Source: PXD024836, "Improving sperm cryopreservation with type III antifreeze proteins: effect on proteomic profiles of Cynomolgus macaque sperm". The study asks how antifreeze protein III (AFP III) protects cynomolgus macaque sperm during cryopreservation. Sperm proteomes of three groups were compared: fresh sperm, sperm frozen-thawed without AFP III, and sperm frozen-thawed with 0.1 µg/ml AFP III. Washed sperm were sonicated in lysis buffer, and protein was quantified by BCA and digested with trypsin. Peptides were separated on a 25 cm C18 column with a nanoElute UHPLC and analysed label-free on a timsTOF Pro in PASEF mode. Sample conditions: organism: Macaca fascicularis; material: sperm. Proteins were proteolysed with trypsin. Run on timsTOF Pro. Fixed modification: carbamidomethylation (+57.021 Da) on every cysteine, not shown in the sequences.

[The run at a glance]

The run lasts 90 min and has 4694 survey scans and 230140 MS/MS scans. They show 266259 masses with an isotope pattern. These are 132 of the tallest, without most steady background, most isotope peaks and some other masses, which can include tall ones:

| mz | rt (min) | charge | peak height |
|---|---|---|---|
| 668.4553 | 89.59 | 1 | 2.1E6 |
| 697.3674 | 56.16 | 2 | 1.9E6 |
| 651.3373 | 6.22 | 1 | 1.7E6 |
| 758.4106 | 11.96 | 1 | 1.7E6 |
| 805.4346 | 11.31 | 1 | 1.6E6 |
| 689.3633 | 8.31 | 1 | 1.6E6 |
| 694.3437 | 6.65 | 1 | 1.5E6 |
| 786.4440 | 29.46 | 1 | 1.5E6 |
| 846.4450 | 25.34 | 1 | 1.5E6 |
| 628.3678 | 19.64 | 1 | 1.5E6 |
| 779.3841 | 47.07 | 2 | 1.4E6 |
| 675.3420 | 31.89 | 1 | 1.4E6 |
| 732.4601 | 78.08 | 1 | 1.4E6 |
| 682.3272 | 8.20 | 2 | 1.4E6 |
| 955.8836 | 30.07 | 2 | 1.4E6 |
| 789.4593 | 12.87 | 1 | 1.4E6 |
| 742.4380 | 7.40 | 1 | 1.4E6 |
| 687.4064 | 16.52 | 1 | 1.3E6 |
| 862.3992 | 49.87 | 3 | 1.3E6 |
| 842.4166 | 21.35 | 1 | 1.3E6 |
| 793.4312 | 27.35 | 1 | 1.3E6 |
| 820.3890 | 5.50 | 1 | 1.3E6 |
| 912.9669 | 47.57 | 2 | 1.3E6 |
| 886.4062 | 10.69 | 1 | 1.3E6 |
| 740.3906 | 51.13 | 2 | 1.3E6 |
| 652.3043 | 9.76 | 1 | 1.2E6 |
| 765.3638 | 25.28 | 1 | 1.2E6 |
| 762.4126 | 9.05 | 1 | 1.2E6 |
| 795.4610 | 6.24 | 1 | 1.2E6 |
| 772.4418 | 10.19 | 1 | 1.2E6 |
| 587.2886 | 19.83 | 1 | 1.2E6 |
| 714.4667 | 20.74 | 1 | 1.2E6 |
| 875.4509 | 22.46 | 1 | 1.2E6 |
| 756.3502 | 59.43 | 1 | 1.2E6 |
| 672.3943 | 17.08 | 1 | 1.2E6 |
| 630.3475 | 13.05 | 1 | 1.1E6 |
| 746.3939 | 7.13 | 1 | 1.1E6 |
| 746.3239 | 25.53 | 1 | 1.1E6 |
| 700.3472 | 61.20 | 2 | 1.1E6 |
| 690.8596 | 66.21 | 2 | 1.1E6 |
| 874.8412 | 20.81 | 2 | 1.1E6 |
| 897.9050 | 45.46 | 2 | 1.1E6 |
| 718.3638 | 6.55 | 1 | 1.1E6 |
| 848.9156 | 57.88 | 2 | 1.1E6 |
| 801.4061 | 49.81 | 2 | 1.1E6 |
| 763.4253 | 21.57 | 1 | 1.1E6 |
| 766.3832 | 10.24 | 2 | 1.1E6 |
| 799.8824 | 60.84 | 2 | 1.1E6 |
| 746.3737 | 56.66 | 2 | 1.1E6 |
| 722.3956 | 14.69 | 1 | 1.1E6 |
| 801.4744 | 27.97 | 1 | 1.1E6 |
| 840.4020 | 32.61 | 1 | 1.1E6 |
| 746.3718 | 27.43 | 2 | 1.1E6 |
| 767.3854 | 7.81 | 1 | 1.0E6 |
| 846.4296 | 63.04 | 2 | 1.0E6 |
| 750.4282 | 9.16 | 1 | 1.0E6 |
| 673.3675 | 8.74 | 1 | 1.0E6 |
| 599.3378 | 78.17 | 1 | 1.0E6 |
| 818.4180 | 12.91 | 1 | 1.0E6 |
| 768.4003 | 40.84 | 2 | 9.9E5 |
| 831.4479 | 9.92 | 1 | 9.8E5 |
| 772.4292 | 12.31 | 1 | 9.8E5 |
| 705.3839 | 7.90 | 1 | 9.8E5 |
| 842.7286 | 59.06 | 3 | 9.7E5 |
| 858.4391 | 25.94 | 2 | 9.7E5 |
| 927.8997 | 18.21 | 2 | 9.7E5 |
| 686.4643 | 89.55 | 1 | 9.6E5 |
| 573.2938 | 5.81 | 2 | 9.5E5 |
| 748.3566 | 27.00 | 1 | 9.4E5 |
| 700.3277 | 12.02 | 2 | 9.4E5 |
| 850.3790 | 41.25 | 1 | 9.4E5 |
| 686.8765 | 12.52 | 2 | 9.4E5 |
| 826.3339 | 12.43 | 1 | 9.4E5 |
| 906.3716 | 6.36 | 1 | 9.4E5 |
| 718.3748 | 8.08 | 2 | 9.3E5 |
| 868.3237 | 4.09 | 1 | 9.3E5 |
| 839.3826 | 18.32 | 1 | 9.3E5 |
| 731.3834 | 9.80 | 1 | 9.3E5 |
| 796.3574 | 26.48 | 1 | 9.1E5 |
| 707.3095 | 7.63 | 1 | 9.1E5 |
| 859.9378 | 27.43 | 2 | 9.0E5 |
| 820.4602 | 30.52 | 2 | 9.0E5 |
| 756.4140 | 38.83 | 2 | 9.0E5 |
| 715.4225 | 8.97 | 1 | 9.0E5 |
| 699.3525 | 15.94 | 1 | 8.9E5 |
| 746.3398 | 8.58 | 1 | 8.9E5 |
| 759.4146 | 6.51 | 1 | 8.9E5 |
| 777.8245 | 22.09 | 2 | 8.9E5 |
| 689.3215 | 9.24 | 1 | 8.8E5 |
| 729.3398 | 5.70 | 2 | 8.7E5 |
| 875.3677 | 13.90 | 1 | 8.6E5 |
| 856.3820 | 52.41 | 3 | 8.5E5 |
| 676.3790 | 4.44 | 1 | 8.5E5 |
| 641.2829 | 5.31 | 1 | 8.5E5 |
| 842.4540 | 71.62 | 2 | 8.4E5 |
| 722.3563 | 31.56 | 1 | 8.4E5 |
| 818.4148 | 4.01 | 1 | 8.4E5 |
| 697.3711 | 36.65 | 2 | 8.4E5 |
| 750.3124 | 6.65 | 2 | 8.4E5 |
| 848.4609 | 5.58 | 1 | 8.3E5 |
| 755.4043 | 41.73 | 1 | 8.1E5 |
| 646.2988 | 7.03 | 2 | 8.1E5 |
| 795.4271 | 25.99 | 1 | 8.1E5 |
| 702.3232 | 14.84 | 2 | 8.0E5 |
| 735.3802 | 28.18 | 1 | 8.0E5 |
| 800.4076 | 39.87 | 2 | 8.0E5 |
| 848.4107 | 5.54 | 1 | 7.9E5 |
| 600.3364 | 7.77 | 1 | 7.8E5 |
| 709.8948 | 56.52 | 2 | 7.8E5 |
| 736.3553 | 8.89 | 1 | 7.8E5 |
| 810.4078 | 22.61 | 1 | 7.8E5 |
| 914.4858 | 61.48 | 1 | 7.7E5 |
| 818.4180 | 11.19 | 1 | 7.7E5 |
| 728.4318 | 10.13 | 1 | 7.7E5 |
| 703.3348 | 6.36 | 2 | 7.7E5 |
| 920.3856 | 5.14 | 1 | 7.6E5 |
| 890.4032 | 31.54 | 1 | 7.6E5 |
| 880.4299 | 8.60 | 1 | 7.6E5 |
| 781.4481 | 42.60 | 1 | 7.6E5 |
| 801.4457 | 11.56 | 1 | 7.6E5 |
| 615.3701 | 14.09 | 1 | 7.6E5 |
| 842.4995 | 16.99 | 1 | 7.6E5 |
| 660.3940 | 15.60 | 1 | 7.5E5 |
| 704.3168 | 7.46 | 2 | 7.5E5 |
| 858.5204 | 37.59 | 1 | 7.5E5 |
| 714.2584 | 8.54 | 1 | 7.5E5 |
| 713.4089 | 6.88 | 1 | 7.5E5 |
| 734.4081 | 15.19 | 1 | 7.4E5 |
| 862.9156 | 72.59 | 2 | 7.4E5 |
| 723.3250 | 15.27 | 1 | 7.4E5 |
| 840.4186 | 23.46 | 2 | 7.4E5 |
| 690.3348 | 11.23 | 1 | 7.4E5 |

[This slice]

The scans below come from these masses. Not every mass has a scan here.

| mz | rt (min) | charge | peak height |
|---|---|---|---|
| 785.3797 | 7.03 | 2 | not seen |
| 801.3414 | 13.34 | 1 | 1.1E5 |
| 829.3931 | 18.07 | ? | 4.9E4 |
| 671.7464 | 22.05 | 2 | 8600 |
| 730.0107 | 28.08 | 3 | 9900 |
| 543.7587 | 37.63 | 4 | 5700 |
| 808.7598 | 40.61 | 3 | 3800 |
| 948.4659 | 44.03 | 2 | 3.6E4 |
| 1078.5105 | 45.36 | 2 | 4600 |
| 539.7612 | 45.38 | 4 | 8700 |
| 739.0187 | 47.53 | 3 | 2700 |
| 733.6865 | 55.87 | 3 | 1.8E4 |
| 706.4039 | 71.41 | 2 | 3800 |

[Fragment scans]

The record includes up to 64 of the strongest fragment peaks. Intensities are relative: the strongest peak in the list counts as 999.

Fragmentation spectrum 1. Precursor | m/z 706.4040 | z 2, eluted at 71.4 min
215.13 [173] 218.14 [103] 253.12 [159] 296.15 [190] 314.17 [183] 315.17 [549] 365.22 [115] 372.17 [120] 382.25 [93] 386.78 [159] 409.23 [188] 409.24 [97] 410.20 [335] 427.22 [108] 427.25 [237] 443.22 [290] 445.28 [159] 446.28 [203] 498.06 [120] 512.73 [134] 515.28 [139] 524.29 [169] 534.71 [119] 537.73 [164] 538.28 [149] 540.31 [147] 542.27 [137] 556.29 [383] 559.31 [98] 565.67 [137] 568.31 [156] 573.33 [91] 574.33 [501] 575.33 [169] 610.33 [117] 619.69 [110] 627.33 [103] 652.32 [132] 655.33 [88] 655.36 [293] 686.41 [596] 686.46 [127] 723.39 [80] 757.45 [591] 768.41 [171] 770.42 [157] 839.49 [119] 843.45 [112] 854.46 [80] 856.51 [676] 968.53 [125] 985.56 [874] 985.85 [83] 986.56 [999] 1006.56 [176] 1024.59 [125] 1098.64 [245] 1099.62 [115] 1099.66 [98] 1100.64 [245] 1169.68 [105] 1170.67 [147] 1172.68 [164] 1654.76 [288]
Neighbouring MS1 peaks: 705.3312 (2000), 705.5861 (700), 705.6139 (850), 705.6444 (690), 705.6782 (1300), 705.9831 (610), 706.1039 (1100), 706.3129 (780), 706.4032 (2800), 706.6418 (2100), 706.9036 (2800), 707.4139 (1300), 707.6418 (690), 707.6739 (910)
Proposed sequence: ELAIEVALQNIAK (confidence 0.99)
Fragment ions:
215.13 [173][?] 218.14 [103][?] 253.12 [159][?] 296.15 [190][b3-H2O] 314.17 [183][b3] 315.17 [549][?] 365.22 [115][?] 372.17 [120][?] 382.25 [93][?] 386.78 [159][?] 409.23 [188][?] 409.24 [97][b4-H2O] 410.20 [335][?] 427.22 [108][?] 427.25 [237][b4] 443.22 [290][?] 445.28 [159][y4] 446.28 [203][?] 498.06 [120][?] 512.73 [134][?] 515.28 [139][?] 524.29 [169][?] 534.71 [119][?] 537.73 [164][?] 538.28 [149][b5-H2O] 540.31 [147][?] 542.27 [137][?] 556.29 [383][b5] 559.31 [98][?] 565.67 [137][?] 568.31 [156][?] 573.33 [91][y5] 574.33 [501][?] 575.33 [169][?] 610.33 [117][?] 619.69 [110][?] 627.33 [103][?] 652.32 [132][?] 655.33 [88][?] 655.36 [293][b6] 686.41 [596][y6] 686.46 [127][?] 723.39 [80][?] 757.45 [591][y7] 768.41 [171][?] 770.42 [157][?] 839.49 [119][b8] 843.45 [112][?] 854.46 [80][?] 856.51 [676][y8] 968.53 [125][y9-NH3] 985.56 [874][y9] 985.85 [83][?] 986.56 [999][y9+i] 1006.56 [176][?] 1024.59 [125][?] 1098.64 [245][y10] 1099.62 [115][?] 1099.66 [98][?] 1100.64 [245][?] 1169.68 [105][y11] 1170.67 [147][?] 1172.68 [164][?] 1654.76 [288][?]

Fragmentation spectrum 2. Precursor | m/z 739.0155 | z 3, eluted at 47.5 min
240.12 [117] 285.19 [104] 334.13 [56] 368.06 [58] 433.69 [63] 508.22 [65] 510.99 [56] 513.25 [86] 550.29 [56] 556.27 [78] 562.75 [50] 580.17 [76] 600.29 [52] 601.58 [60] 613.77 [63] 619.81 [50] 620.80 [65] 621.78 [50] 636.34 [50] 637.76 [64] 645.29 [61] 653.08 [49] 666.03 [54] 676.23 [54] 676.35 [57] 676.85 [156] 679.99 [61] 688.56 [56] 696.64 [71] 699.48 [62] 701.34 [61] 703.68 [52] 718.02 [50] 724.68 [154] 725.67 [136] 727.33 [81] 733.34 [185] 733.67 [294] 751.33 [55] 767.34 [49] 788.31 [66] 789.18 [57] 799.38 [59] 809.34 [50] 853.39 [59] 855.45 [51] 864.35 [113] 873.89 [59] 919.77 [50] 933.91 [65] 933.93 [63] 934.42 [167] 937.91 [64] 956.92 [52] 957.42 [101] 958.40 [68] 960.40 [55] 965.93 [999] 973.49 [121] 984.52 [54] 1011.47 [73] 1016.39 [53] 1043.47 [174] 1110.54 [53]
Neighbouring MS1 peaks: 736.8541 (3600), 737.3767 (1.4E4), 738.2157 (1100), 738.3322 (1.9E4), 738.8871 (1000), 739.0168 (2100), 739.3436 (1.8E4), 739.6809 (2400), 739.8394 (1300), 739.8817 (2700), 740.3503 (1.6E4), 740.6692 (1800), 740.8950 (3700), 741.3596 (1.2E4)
Proposed sequence: LK(+43.01)GEM(+15.99)MDLQHGSLFFSTSK (confidence 0.25); (+43.01)-LKGEM(+15.99)MDLQHGSLFFSTSK (confidence 0.10)
These differ only in where the modification sits.
Fragment ions (first sequence):
240.12 [117][?] 285.19 [104][b2] 334.13 [56][?] 368.06 [58][?] 433.69 [63][?] 508.22 [65][?] 510.99 [56][?] 513.25 [86][?] 550.29 [56][?] 556.27 [78][?] 562.75 [50][?] 580.17 [76][?] 600.29 [52][?] 601.58 [60][?] 613.77 [63][?] 619.81 [50][y11²⁺] 620.80 [65][?] 621.78 [50][b10²⁺] 636.34 [50][?] 637.76 [64][?] 645.29 [61][?] 653.08 [49][?] 666.03 [54][?] 676.23 [54][?] 676.35 [57][y12²⁺] 676.85 [156][?] 679.99 [61][?] 688.56 [56][?] 696.64 [71][?] 699.48 [62][?] 701.34 [61][?] 703.68 [52][?] 718.02 [50][?] 724.68 [154][?] 725.67 [136][?] 727.33 [81][?] 733.34 [185][parent-NH3³⁺] 733.67 [294][parent-NH3³⁺+i] 751.33 [55][?] 767.34 [49][?] 788.31 [66][?] 789.18 [57][?] 799.38 [59][y14²⁺] 809.34 [50][?] 853.39 [59][?] 855.45 [51][?] 864.35 [113][b7] 873.89 [59][?] 919.77 [50][?] 933.91 [65][?] 933.93 [63][y17-CH4SO²⁺] 934.42 [167][?] 937.91 [64][?] 956.92 [52][y17-H2O²⁺] 957.42 [101][y17-NH3²⁺] 958.40 [68][?] 960.40 [55][b8-NH3] 965.93 [999][y17²⁺] 973.49 [121][y9] 984.52 [54][?] 1011.47 [73][?] 1016.39 [53][?] 1043.47 [174][?] 1110.54 [53][y10]

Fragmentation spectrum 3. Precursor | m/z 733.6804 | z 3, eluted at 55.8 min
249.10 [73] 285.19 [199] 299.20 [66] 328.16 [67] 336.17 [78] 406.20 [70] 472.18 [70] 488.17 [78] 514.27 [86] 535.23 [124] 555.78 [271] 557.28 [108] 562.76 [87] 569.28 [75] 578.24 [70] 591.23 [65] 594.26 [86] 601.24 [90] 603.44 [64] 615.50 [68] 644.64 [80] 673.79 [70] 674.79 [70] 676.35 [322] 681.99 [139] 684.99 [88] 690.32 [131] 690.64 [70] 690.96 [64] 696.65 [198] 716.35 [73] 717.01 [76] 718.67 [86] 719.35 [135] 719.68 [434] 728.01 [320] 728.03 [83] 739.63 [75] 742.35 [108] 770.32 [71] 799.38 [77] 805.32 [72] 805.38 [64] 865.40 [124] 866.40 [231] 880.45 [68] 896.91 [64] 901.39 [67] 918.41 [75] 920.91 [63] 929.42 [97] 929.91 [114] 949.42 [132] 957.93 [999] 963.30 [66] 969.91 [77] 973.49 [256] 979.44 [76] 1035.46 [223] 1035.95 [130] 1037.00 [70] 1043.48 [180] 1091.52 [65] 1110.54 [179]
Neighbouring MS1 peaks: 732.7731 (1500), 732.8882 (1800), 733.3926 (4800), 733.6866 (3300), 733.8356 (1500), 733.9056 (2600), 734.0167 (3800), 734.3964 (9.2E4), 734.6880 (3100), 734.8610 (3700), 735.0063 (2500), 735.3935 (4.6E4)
Proposed sequence: LK(+43.01)GEMMDLQHGSLFFSTSK (confidence 0.40)
Fragment ions:
249.10 [73][?] 285.19 [199][b2] 299.20 [66][?] 328.16 [67][?] 336.17 [78][?] 406.20 [70][?] 472.18 [70][?] 488.17 [78][?] 514.27 [86][?] 535.23 [124][?] 555.78 [271][y10²⁺] 557.28 [108][?] 562.76 [87][?] 569.28 [75][y5] 578.24 [70][?] 591.23 [65][?] 594.26 [86][?] 601.24 [90][?] 603.44 [64][?] 615.50 [68][?] 644.64 [80][?] 673.79 [70][?] 674.79 [70][?] 676.35 [322][y12²⁺] 681.99 [139][?] 684.99 [88][?] 690.32 [131][?] 690.64 [70][?] 690.96 [64][?] 696.65 [198][?] 716.35 [73][y6] 717.01 [76][?] 718.67 [86][?] 719.35 [135][?] 719.68 [434][?] 728.01 [320][parent-NH3³⁺] 728.03 [83][?] 739.63 [75][?] 742.35 [108][b13²⁺] 770.32 [71][?] 799.38 [77][y14²⁺] 805.32 [72][?] 805.38 [64][?] 865.40 [124][?] 866.40 [231][?] 880.45 [68][?] 896.91 [64][?] 901.39 [67][?] 918.41 [75][?] 920.91 [63][y16-NH3²⁺] 929.42 [97][y16²⁺] 929.91 [114][?] 949.42 [132][y17-NH3²⁺] 957.93 [999][y17²⁺] 963.30 [66][?] 969.91 [77][?] 973.49 [256][y9] 979.44 [76][?] 1035.46 [223][?] 1035.95 [130][?] 1037.00 [70][?] 1043.48 [180][y18²⁺] 1091.52 [65][?] 1110.54 [179][y10]

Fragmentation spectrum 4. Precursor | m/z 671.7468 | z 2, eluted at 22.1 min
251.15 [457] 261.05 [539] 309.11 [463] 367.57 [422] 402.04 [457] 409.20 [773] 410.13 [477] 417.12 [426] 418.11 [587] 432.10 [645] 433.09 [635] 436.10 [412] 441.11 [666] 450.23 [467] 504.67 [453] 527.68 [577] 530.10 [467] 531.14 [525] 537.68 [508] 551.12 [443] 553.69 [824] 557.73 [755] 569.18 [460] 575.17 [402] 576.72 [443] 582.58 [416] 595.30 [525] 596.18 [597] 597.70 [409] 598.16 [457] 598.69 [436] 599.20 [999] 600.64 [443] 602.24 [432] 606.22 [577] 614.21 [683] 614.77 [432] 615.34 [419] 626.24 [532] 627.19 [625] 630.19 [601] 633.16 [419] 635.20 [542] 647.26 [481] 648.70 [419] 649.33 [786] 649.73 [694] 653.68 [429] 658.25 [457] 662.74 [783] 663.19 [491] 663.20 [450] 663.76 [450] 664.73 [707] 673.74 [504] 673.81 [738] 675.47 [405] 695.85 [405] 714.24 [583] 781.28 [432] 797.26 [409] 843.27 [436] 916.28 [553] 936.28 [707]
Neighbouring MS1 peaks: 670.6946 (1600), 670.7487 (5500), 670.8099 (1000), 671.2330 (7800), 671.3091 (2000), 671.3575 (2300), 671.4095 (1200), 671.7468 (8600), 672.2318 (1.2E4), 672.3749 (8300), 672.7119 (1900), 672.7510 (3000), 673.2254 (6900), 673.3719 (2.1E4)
Proposed sequence: unidentified

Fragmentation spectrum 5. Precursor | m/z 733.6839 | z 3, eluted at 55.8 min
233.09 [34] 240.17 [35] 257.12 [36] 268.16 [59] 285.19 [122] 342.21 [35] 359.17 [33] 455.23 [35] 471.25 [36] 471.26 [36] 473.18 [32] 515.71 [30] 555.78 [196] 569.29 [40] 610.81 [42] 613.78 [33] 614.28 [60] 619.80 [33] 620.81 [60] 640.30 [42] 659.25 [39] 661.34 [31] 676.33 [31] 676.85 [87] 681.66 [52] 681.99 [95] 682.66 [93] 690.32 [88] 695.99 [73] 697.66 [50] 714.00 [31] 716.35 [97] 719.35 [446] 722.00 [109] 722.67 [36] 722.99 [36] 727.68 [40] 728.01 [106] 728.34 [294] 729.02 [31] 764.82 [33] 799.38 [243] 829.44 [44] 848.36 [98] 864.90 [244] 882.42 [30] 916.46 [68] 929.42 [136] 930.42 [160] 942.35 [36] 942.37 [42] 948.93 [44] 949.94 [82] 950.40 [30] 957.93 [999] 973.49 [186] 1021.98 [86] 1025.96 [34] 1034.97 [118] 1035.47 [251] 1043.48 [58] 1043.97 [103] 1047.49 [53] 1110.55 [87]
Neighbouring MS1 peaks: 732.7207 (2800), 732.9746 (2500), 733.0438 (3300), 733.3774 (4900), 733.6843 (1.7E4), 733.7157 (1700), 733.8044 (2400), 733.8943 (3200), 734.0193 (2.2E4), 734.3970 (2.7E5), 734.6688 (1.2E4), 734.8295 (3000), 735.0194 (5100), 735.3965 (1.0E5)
Proposed sequence: LK(+43.01)GEMMDLQHGSLFFSTSK (confidence 0.85); (+43.01)-LKGEMMDLQHGSLFFSTSK (confidence 0.05)
These differ only in where the modification sits.
Fragment ions (first sequence):
233.09 [34][?] 240.17 [35][?] 257.12 [36][?] 268.16 [59][b2-NH3] 285.19 [122][b2] 342.21 [35][b3] 359.17 [33][?] 455.23 [35][?] 471.25 [36][?] 471.26 [36][b4] 473.18 [32][?] 515.71 [30][?] 555.78 [196][y10²⁺] 569.29 [40][y5] 610.81 [42][y11-H2O²⁺] 613.78 [33][b10²⁺] 614.28 [60][?] 619.80 [33][y11²⁺] 620.81 [60][?] 640.30 [42][?] 659.25 [39][?] 661.34 [31][?] 676.33 [31][?] 676.85 [87][?] 681.66 [52][?] 681.99 [95][?] 682.66 [93][?] 690.32 [88][?] 695.99 [73][y18³⁺] 697.66 [50][?] 714.00 [31][?] 716.35 [97][y6] 719.35 [446][?] 722.00 [109][?] 722.67 [36][?] 722.99 [36][?] 727.68 [40][parent-H2O³⁺] 728.01 [106][parent-NH3³⁺] 728.34 [294][?] 729.02 [31][?] 764.82 [33][?] 799.38 [243][y14²⁺] 829.44 [44][y7] 848.36 [98][b7] 864.90 [244][y15²⁺] 882.42 [30][?] 916.46 [68][y8] 929.42 [136][y16²⁺] 930.42 [160][?] 942.35 [36][?] 942.37 [42][?] 948.93 [44][y17-H2O²⁺] 949.94 [82][?] 950.40 [30][?] 957.93 [999][y17²⁺] 973.49 [186][y9] 1021.98 [86][?] 1025.96 [34][?] 1034.97 [118][y18-NH3²⁺] 1035.47 [251][y18-NH3²⁺+i] 1043.48 [58][y18²⁺] 1043.97 [103][y18²⁺+i] 1047.49 [53][?] 1110.55 [87][y10]

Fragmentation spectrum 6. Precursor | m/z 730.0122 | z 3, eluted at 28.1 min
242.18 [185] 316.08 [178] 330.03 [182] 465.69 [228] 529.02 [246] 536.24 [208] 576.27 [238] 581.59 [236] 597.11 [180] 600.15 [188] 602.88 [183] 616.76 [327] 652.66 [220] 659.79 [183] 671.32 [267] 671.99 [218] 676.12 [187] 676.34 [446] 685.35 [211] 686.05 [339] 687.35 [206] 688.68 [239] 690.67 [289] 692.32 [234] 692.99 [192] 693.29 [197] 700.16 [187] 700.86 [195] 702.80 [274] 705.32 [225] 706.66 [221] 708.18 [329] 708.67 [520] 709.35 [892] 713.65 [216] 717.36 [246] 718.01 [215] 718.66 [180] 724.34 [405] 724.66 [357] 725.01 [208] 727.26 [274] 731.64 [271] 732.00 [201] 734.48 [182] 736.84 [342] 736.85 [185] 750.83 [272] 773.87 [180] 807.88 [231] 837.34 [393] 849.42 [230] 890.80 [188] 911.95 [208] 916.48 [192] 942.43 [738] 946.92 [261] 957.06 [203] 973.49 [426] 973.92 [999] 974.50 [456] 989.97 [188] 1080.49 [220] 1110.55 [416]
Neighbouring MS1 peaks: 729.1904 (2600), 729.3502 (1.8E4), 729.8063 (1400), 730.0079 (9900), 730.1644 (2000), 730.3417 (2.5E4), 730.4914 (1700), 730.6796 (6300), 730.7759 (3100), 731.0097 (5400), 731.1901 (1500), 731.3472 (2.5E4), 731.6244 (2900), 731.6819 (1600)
Against scan 5, this peptide measures about 11.02 Da lighter. The peaks in common include scan 5's y8, y9 and y10. Shifted by that mass, divided by the ion's charge: that scan's b7 to 837.34, y18³⁺ to 692.32.
Proposed sequence: LKGEM(+15.99)M(+15.99)DLQHGSLFFSTSK (confidence 0.90)
Fragment ions:
242.18 [185][b2] 316.08 [178][?] 330.03 [182][?] 465.69 [228][?] 529.02 [246][?] 536.24 [208][?] 576.27 [238][?] 581.59 [236][?] 597.11 [180][?] 600.15 [188][?] 602.88 [183][?] 616.76 [327][?] 652.66 [220][?] 659.79 [183][?] 671.32 [267][?] 671.99 [218][?] 676.12 [187][?] 676.34 [446][y12²⁺] 685.35 [211][?] 686.05 [339][?] 687.35 [206][?] 688.68 [239][?] 690.67 [289][?] 692.32 [234][y18³⁺] 692.99 [192][?] 693.29 [197][?] 700.16 [187][?] 700.86 [195][?] 702.80 [274][?] 705.32 [225][?] 706.66 [221][?] 708.18 [329][?] 708.67 [520][?] 709.35 [892][?] 713.65 [216][?] 717.36 [246][?] 718.01 [215][?] 718.66 [180][?] 724.34 [405][parent-NH3³⁺] 724.66 [357][?] 725.01 [208][?] 727.26 [274][?] 731.64 [271][?] 732.00 [201][?] 734.48 [182][?] 736.84 [342][?] 736.85 [185][b13²⁺] 750.83 [272][?] 773.87 [180][?] 807.88 [231][?] 837.34 [393][b7] 849.42 [230][?] 890.80 [188][?] 911.95 [208][?] 916.48 [192][y8] 942.43 [738][?] 946.92 [261][?] 957.06 [203][?] 973.49 [426][y9] 973.92 [999][y17²⁺] 974.50 [456][y9+i] 989.97 [188][?] 1080.49 [220][?] 1110.55 [416][y10]

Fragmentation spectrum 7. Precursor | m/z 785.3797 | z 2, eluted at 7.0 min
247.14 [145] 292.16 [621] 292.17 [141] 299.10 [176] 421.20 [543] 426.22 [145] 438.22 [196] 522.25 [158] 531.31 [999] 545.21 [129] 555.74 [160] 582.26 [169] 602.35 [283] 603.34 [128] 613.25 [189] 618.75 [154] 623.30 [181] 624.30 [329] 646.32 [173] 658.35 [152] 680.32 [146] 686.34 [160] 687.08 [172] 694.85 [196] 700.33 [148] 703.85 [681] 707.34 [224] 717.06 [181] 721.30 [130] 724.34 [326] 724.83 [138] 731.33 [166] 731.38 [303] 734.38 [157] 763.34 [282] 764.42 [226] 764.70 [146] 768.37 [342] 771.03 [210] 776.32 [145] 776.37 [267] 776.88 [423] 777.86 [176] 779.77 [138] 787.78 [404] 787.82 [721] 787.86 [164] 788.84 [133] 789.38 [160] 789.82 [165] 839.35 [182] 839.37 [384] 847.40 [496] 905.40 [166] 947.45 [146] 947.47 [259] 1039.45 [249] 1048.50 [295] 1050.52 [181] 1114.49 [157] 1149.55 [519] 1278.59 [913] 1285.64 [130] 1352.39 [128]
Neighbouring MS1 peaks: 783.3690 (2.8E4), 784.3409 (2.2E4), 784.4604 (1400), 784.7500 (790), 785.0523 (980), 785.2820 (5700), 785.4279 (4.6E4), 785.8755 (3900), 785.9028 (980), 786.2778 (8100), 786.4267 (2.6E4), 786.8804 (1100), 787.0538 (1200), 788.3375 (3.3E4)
Proposed sequence: YKETTTDEAPSSIK (confidence 0.99)
Fragment ions:
247.14 [145][?] 292.16 [621][b2] 292.17 [141][?] 299.10 [176][?] 421.20 [543][b3] 426.22 [145][?] 438.22 [196][?] 522.25 [158][b4] 531.31 [999][y5] 545.21 [129][?] 555.74 [160][?] 582.26 [169][?] 602.35 [283][y6] 603.34 [128][?] 613.25 [189][?] 618.75 [154][?] 623.30 [181][b5] 624.30 [329][?] 646.32 [173][?] 658.35 [152][?] 680.32 [146][?] 686.34 [160][?] 687.08 [172][?] 694.85 [196][y13-H2O²⁺] 700.33 [148][?] 703.85 [681][y13²⁺] 707.34 [224][?] 717.06 [181][?] 721.30 [130][?] 724.34 [326][b6] 724.83 [138][?] 731.33 [166][?] 731.38 [303][y7] 734.38 [157][?] 763.34 [282][?] 764.42 [226][?] 764.70 [146][?] 768.37 [342][?] 771.03 [210][?] 776.32 [145][?] 776.37 [267][parent-H2O²⁺] 776.88 [423][parent-NH3²⁺] 777.86 [176][?] 779.77 [138][?] 787.78 [404][?] 787.82 [721][?] 787.86 [164][?] 788.84 [133][?] 789.38 [160][?] 789.82 [165][?] 839.35 [182][?] 839.37 [384][b7] 847.40 [496][?] 905.40 [166][?] 947.45 [146][y9] 947.47 [259][?] 1039.45 [249][b9] 1048.50 [295][y10] 1050.52 [181][?] 1114.49 [157][?] 1149.55 [519][y11] 1278.59 [913][y12] 1285.64 [130][?] 1352.39 [128][?]

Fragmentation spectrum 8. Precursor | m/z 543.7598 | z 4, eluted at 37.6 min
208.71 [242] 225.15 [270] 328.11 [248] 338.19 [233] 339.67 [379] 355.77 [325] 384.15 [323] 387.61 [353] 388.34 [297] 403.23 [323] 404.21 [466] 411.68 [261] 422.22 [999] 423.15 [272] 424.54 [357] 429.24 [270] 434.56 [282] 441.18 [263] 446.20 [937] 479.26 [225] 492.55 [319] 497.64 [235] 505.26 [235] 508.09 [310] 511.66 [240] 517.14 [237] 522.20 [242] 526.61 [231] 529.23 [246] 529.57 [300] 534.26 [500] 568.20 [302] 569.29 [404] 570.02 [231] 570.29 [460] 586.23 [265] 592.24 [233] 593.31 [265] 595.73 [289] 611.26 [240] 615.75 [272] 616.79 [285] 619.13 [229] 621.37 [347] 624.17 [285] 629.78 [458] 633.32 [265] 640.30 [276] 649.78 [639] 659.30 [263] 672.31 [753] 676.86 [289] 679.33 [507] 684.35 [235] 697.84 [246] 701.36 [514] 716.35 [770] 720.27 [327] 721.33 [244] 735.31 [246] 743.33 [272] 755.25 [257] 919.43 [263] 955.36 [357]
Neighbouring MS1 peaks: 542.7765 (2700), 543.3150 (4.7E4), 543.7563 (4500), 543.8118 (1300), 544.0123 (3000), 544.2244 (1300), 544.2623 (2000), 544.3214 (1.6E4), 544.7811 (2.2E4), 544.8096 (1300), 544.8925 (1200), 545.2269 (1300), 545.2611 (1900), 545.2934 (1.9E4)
Proposed sequence: LKGEMM(+15.99)DLQHGSLFFSTSK (confidence 0.55); LKGEM(+15.99)MDLQHGSLFFSTSK (confidence 0.35)
These differ only in where the modification sits.
Fragment ions (first sequence):
208.71 [242][?] 225.15 [270][b2-NH3] 328.11 [248][?] 338.19 [233][?] 339.67 [379][?] 355.77 [325][?] 384.15 [323][?] 387.61 [353][?] 388.34 [297][?] 403.23 [323][?] 404.21 [466][y4-H2O] 411.68 [261][?] 422.22 [999][y4] 423.15 [272][?] 424.54 [357][?] 429.24 [270][?] 434.56 [282][?] 441.18 [263][?] 446.20 [937][?] 479.26 [225][?] 492.55 [319][?] 497.64 [235][?] 505.26 [235][?] 508.09 [310][?] 511.66 [240][?] 517.14 [237][?] 522.20 [242][?] 526.61 [231][?] 529.23 [246][?] 529.57 [300][?] 534.26 [500][?] 568.20 [302][?] 569.29 [404][y5] 570.02 [231][?] 570.29 [460][?] 586.23 [265][?] 592.24 [233][?] 593.31 [265][?] 595.73 [289][?] 611.26 [240][?] 615.75 [272][?] 616.79 [285][?] 619.13 [229][?] 621.37 [347][?] 624.17 [285][?] 629.78 [458][?] 633.32 [265][?] 640.30 [276][?] 649.78 [639][?] 659.30 [263][?] 672.31 [753][b12²⁺] 676.86 [289][?] 679.33 [507][?] 684.35 [235][?] 697.84 [246][?] 701.36 [514][?] 716.35 [770][y6] 720.27 [327][?] 721.33 [244][?] 735.31 [246][?] 743.33 [272][?] 755.25 [257][?] 919.43 [263][b16²⁺] 955.36 [357][?]

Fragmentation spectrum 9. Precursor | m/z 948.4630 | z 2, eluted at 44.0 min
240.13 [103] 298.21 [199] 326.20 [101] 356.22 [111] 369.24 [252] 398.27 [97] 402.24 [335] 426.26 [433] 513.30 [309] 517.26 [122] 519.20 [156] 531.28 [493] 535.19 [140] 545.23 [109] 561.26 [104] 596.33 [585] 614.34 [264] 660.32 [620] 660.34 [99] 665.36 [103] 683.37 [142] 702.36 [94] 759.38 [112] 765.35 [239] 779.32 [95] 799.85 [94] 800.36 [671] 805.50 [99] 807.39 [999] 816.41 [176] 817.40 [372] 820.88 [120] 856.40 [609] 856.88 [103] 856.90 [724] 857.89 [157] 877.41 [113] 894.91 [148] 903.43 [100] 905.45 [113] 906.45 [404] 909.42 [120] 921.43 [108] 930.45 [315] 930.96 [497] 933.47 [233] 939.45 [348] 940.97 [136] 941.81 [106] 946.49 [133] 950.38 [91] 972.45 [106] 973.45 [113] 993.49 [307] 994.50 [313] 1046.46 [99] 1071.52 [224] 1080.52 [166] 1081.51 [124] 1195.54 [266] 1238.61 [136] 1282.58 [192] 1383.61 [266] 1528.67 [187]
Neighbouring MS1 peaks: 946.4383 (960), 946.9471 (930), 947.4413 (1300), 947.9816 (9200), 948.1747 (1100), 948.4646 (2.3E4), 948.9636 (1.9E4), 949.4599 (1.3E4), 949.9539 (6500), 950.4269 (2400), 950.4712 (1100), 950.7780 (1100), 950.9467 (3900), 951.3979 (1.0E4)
Proposed sequence: AILAGSTSDSSVFEEVQR (confidence 0.99)
Fragment ions:
240.13 [103][?] 298.21 [199][b3] 326.20 [101][?] 356.22 [111][?] 369.24 [252][b4] 398.27 [97][a5] 402.24 [335][y3] 426.26 [433][b5] 513.30 [309][b6] 517.26 [122][?] 519.20 [156][?] 531.28 [493][y4] 535.19 [140][?] 545.23 [109][?] 561.26 [104][?] 596.33 [585][b7-H2O] 614.34 [264][b7] 660.32 [620][?] 660.34 [99][y5] 665.36 [103][?] 683.37 [142][b8-H2O] 702.36 [94][?] 759.38 [112][?] 765.35 [239][?] 779.32 [95][?] 799.85 [94][y15²⁺] 800.36 [671][?] 805.50 [99][?] 807.39 [999][y6] 816.41 [176][b9] 817.40 [372][?] 820.88 [120][?] 856.40 [609][y16²⁺] 856.88 [103][?] 856.90 [724][y16²⁺+i] 857.89 [157][?] 877.41 [113][?] 894.91 [148][?] 903.43 [100][b10] 905.45 [113][?] 906.45 [404][y7] 909.42 [120][?] 921.43 [108][?] 930.45 [315][?] 930.96 [497][?] 933.47 [233][?] 939.45 [348][parent-H2O²⁺] 940.97 [136][?] 941.81 [106][?] 946.49 [133][?] 950.38 [91][?] 972.45 [106][b11-H2O] 973.45 [113][?] 993.49 [307][y8] 994.50 [313][y8+i] 1046.46 [99][?] 1071.52 [224][b12-H2O] 1080.52 [166][y9] 1081.51 [124][?] 1195.54 [266][y10] 1238.61 [136][?] 1282.58 [192][y11] 1383.61 [266][y12] 1528.67 [187][?]

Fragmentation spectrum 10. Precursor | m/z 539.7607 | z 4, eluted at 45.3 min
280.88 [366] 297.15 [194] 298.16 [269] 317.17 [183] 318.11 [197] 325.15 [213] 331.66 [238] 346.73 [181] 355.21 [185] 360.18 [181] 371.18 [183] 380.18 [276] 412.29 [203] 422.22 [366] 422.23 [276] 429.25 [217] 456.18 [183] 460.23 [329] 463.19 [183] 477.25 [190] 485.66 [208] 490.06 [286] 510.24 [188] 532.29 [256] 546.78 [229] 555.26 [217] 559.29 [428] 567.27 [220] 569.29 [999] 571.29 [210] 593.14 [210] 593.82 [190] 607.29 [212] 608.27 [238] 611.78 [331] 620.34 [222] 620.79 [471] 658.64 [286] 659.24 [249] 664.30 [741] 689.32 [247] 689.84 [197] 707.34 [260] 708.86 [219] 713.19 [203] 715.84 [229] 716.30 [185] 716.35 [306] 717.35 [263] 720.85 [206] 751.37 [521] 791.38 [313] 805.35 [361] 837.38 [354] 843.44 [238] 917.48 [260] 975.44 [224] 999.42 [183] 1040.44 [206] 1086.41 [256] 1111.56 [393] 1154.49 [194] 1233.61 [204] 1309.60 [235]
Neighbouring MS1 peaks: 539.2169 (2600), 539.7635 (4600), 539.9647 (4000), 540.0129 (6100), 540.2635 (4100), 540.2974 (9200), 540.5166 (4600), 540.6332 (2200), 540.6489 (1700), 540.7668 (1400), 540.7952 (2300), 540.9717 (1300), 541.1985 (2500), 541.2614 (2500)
Compared with scan 5, this peptide measures about 43.02 Da lighter. The peaks in common include that scan's y5 and y6. Moved by the same mass: that scan's b7 to 805.35.
Proposed sequence: LKGEMMDLQHGSLFFSTSK (confidence 0.90)
Fragment ions:
280.88 [366][?] 297.15 [194][?] 298.16 [269][?] 317.17 [183][?] 318.11 [197][int(GEM)] 325.15 [213][?] 331.66 [238][?] 346.73 [181][?] 355.21 [185][?] 360.18 [181][?] 371.18 [183][?] 380.18 [276][?] 412.29 [203][?] 422.22 [366][y4] 422.23 [276][?] 429.25 [217][?] 456.18 [183][?] 460.23 [329][?] 463.19 [183][?] 477.25 [190][?] 485.66 [208][?] 490.06 [286][?] 510.24 [188][?] 532.29 [256][?] 546.78 [229][y10-H2O²⁺] 555.26 [217][?] 559.29 [428][b5] 567.27 [220][?] 569.29 [999][y5] 571.29 [210][?] 593.14 [210][?] 593.82 [190][?] 607.29 [212][?] 608.27 [238][?] 611.78 [331][b11-H2O²⁺] 620.34 [222][?] 620.79 [471][b11²⁺] 658.64 [286][?] 659.24 [249][?] 664.30 [741][b12²⁺] 689.32 [247][?] 689.84 [197][?] 707.34 [260][?] 708.86 [219][?] 713.19 [203][?] 715.84 [229][?] 716.30 [185][?] 716.35 [306][y6] 717.35 [263][?] 720.85 [206][b13²⁺] 751.37 [521][?] 791.38 [313][?] 805.35 [361][b7] 837.38 [354][?] 843.44 [238][?] 917.48 [260][?] 975.44 [224][?] 999.42 [183][?] 1040.44 [206][?] 1086.41 [256][?] 1111.56 [393][?] 1154.49 [194][?] 1233.61 [204][?] 1309.60 [235][?]

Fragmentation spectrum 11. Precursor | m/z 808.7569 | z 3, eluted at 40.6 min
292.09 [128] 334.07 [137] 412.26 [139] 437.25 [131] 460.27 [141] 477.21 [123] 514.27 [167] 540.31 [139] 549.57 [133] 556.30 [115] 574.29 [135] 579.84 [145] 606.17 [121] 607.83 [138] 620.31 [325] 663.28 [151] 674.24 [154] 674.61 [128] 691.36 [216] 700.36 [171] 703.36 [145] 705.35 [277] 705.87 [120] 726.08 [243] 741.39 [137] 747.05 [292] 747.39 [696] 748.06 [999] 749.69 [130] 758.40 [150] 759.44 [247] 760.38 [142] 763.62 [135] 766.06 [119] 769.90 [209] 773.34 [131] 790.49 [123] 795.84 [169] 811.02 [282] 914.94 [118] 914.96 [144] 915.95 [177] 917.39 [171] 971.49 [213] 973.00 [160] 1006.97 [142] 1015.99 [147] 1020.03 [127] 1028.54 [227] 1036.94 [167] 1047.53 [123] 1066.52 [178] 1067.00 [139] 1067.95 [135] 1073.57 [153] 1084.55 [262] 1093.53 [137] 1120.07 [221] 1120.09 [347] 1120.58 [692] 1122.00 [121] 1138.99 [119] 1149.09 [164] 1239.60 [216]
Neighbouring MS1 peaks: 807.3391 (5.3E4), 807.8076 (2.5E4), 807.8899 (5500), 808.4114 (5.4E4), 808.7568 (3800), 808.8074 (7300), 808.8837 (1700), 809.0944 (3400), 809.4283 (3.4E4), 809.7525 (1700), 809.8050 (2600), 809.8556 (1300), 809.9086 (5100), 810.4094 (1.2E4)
Proposed sequence: GKPSILYQQGLPDSHLTEEALK (confidence 0.90)
Fragment ions:
292.09 [128][?] 334.07 [137][?] 412.26 [139][?] 437.25 [131][?] 460.27 [141][y4] 477.21 [123][?] 514.27 [167][y9²⁺] 540.31 [139][?] 549.57 [133][?] 556.30 [115][?] 574.29 [135][?] 579.84 [145][?] 606.17 [121][?] 607.83 [138][?] 620.31 [325][y11²⁺] 663.28 [151][?] 674.24 [154][?] 674.61 [128][?] 691.36 [216][?] 700.36 [171][?] 703.36 [145][?] 705.35 [277][?] 705.87 [120][?] 726.08 [243][?] 741.39 [137][?] 747.05 [292][?] 747.39 [696][?] 748.06 [999][?] 749.69 [130][?] 758.40 [150][?] 759.44 [247][b7] 760.38 [142][y14-H2O²⁺] 763.62 [135][?] 766.06 [119][?] 769.90 [209][?] 773.34 [131][?] 790.49 [123][?] 795.84 [169][?] 811.02 [282][?] 914.94 [118][?] 914.96 [144][y16²⁺] 915.95 [177][?] 917.39 [171][?] 971.49 [213][y17²⁺] 973.00 [160][?] 1006.97 [142][?] 1015.99 [147][?] 1020.03 [127][?] 1028.54 [227][?] 1036.94 [167][?] 1047.53 [123][b19²⁺] 1066.52 [178][?] 1067.00 [139][?] 1067.95 [135][?] 1073.57 [153][?] 1084.55 [262][?] 1093.53 [137][?] 1120.07 [221][?] 1120.09 [347][y20²⁺] 1120.58 [692][?] 1122.00 [121][?] 1138.99 [119][?] 1149.09 [164][?] 1239.60 [216][y11]

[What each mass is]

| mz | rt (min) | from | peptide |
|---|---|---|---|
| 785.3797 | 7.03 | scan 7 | YKETTTDEAPSSIK |
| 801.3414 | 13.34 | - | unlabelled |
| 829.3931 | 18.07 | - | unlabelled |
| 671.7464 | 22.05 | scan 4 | unlabelled |
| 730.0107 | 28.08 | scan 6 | LKGEM(+15.99)M(+15.99)DLQHGSLFFSTSK |
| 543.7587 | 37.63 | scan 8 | LKGEMM(+15.99)DLQHGSLFFSTSK (site uncertain) |
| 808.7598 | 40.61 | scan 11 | GKPSILYQQGLPDSHLTEEALK |
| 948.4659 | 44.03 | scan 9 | AILAGSTSDSSVFEEVQR |
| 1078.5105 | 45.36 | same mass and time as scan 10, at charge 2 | LKGEMMDLQHGSLFFSTSK |
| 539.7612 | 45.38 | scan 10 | LKGEMMDLQHGSLFFSTSK |
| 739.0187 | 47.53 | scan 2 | LK(+43.01)GEM(+15.99)MDLQHGSLFFSTSK (only a guess) |
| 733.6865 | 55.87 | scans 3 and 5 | LK(+43.01)GEMMDLQHGSLFFSTSK (site uncertain) |
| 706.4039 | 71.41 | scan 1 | ELAIEVALQNIAK |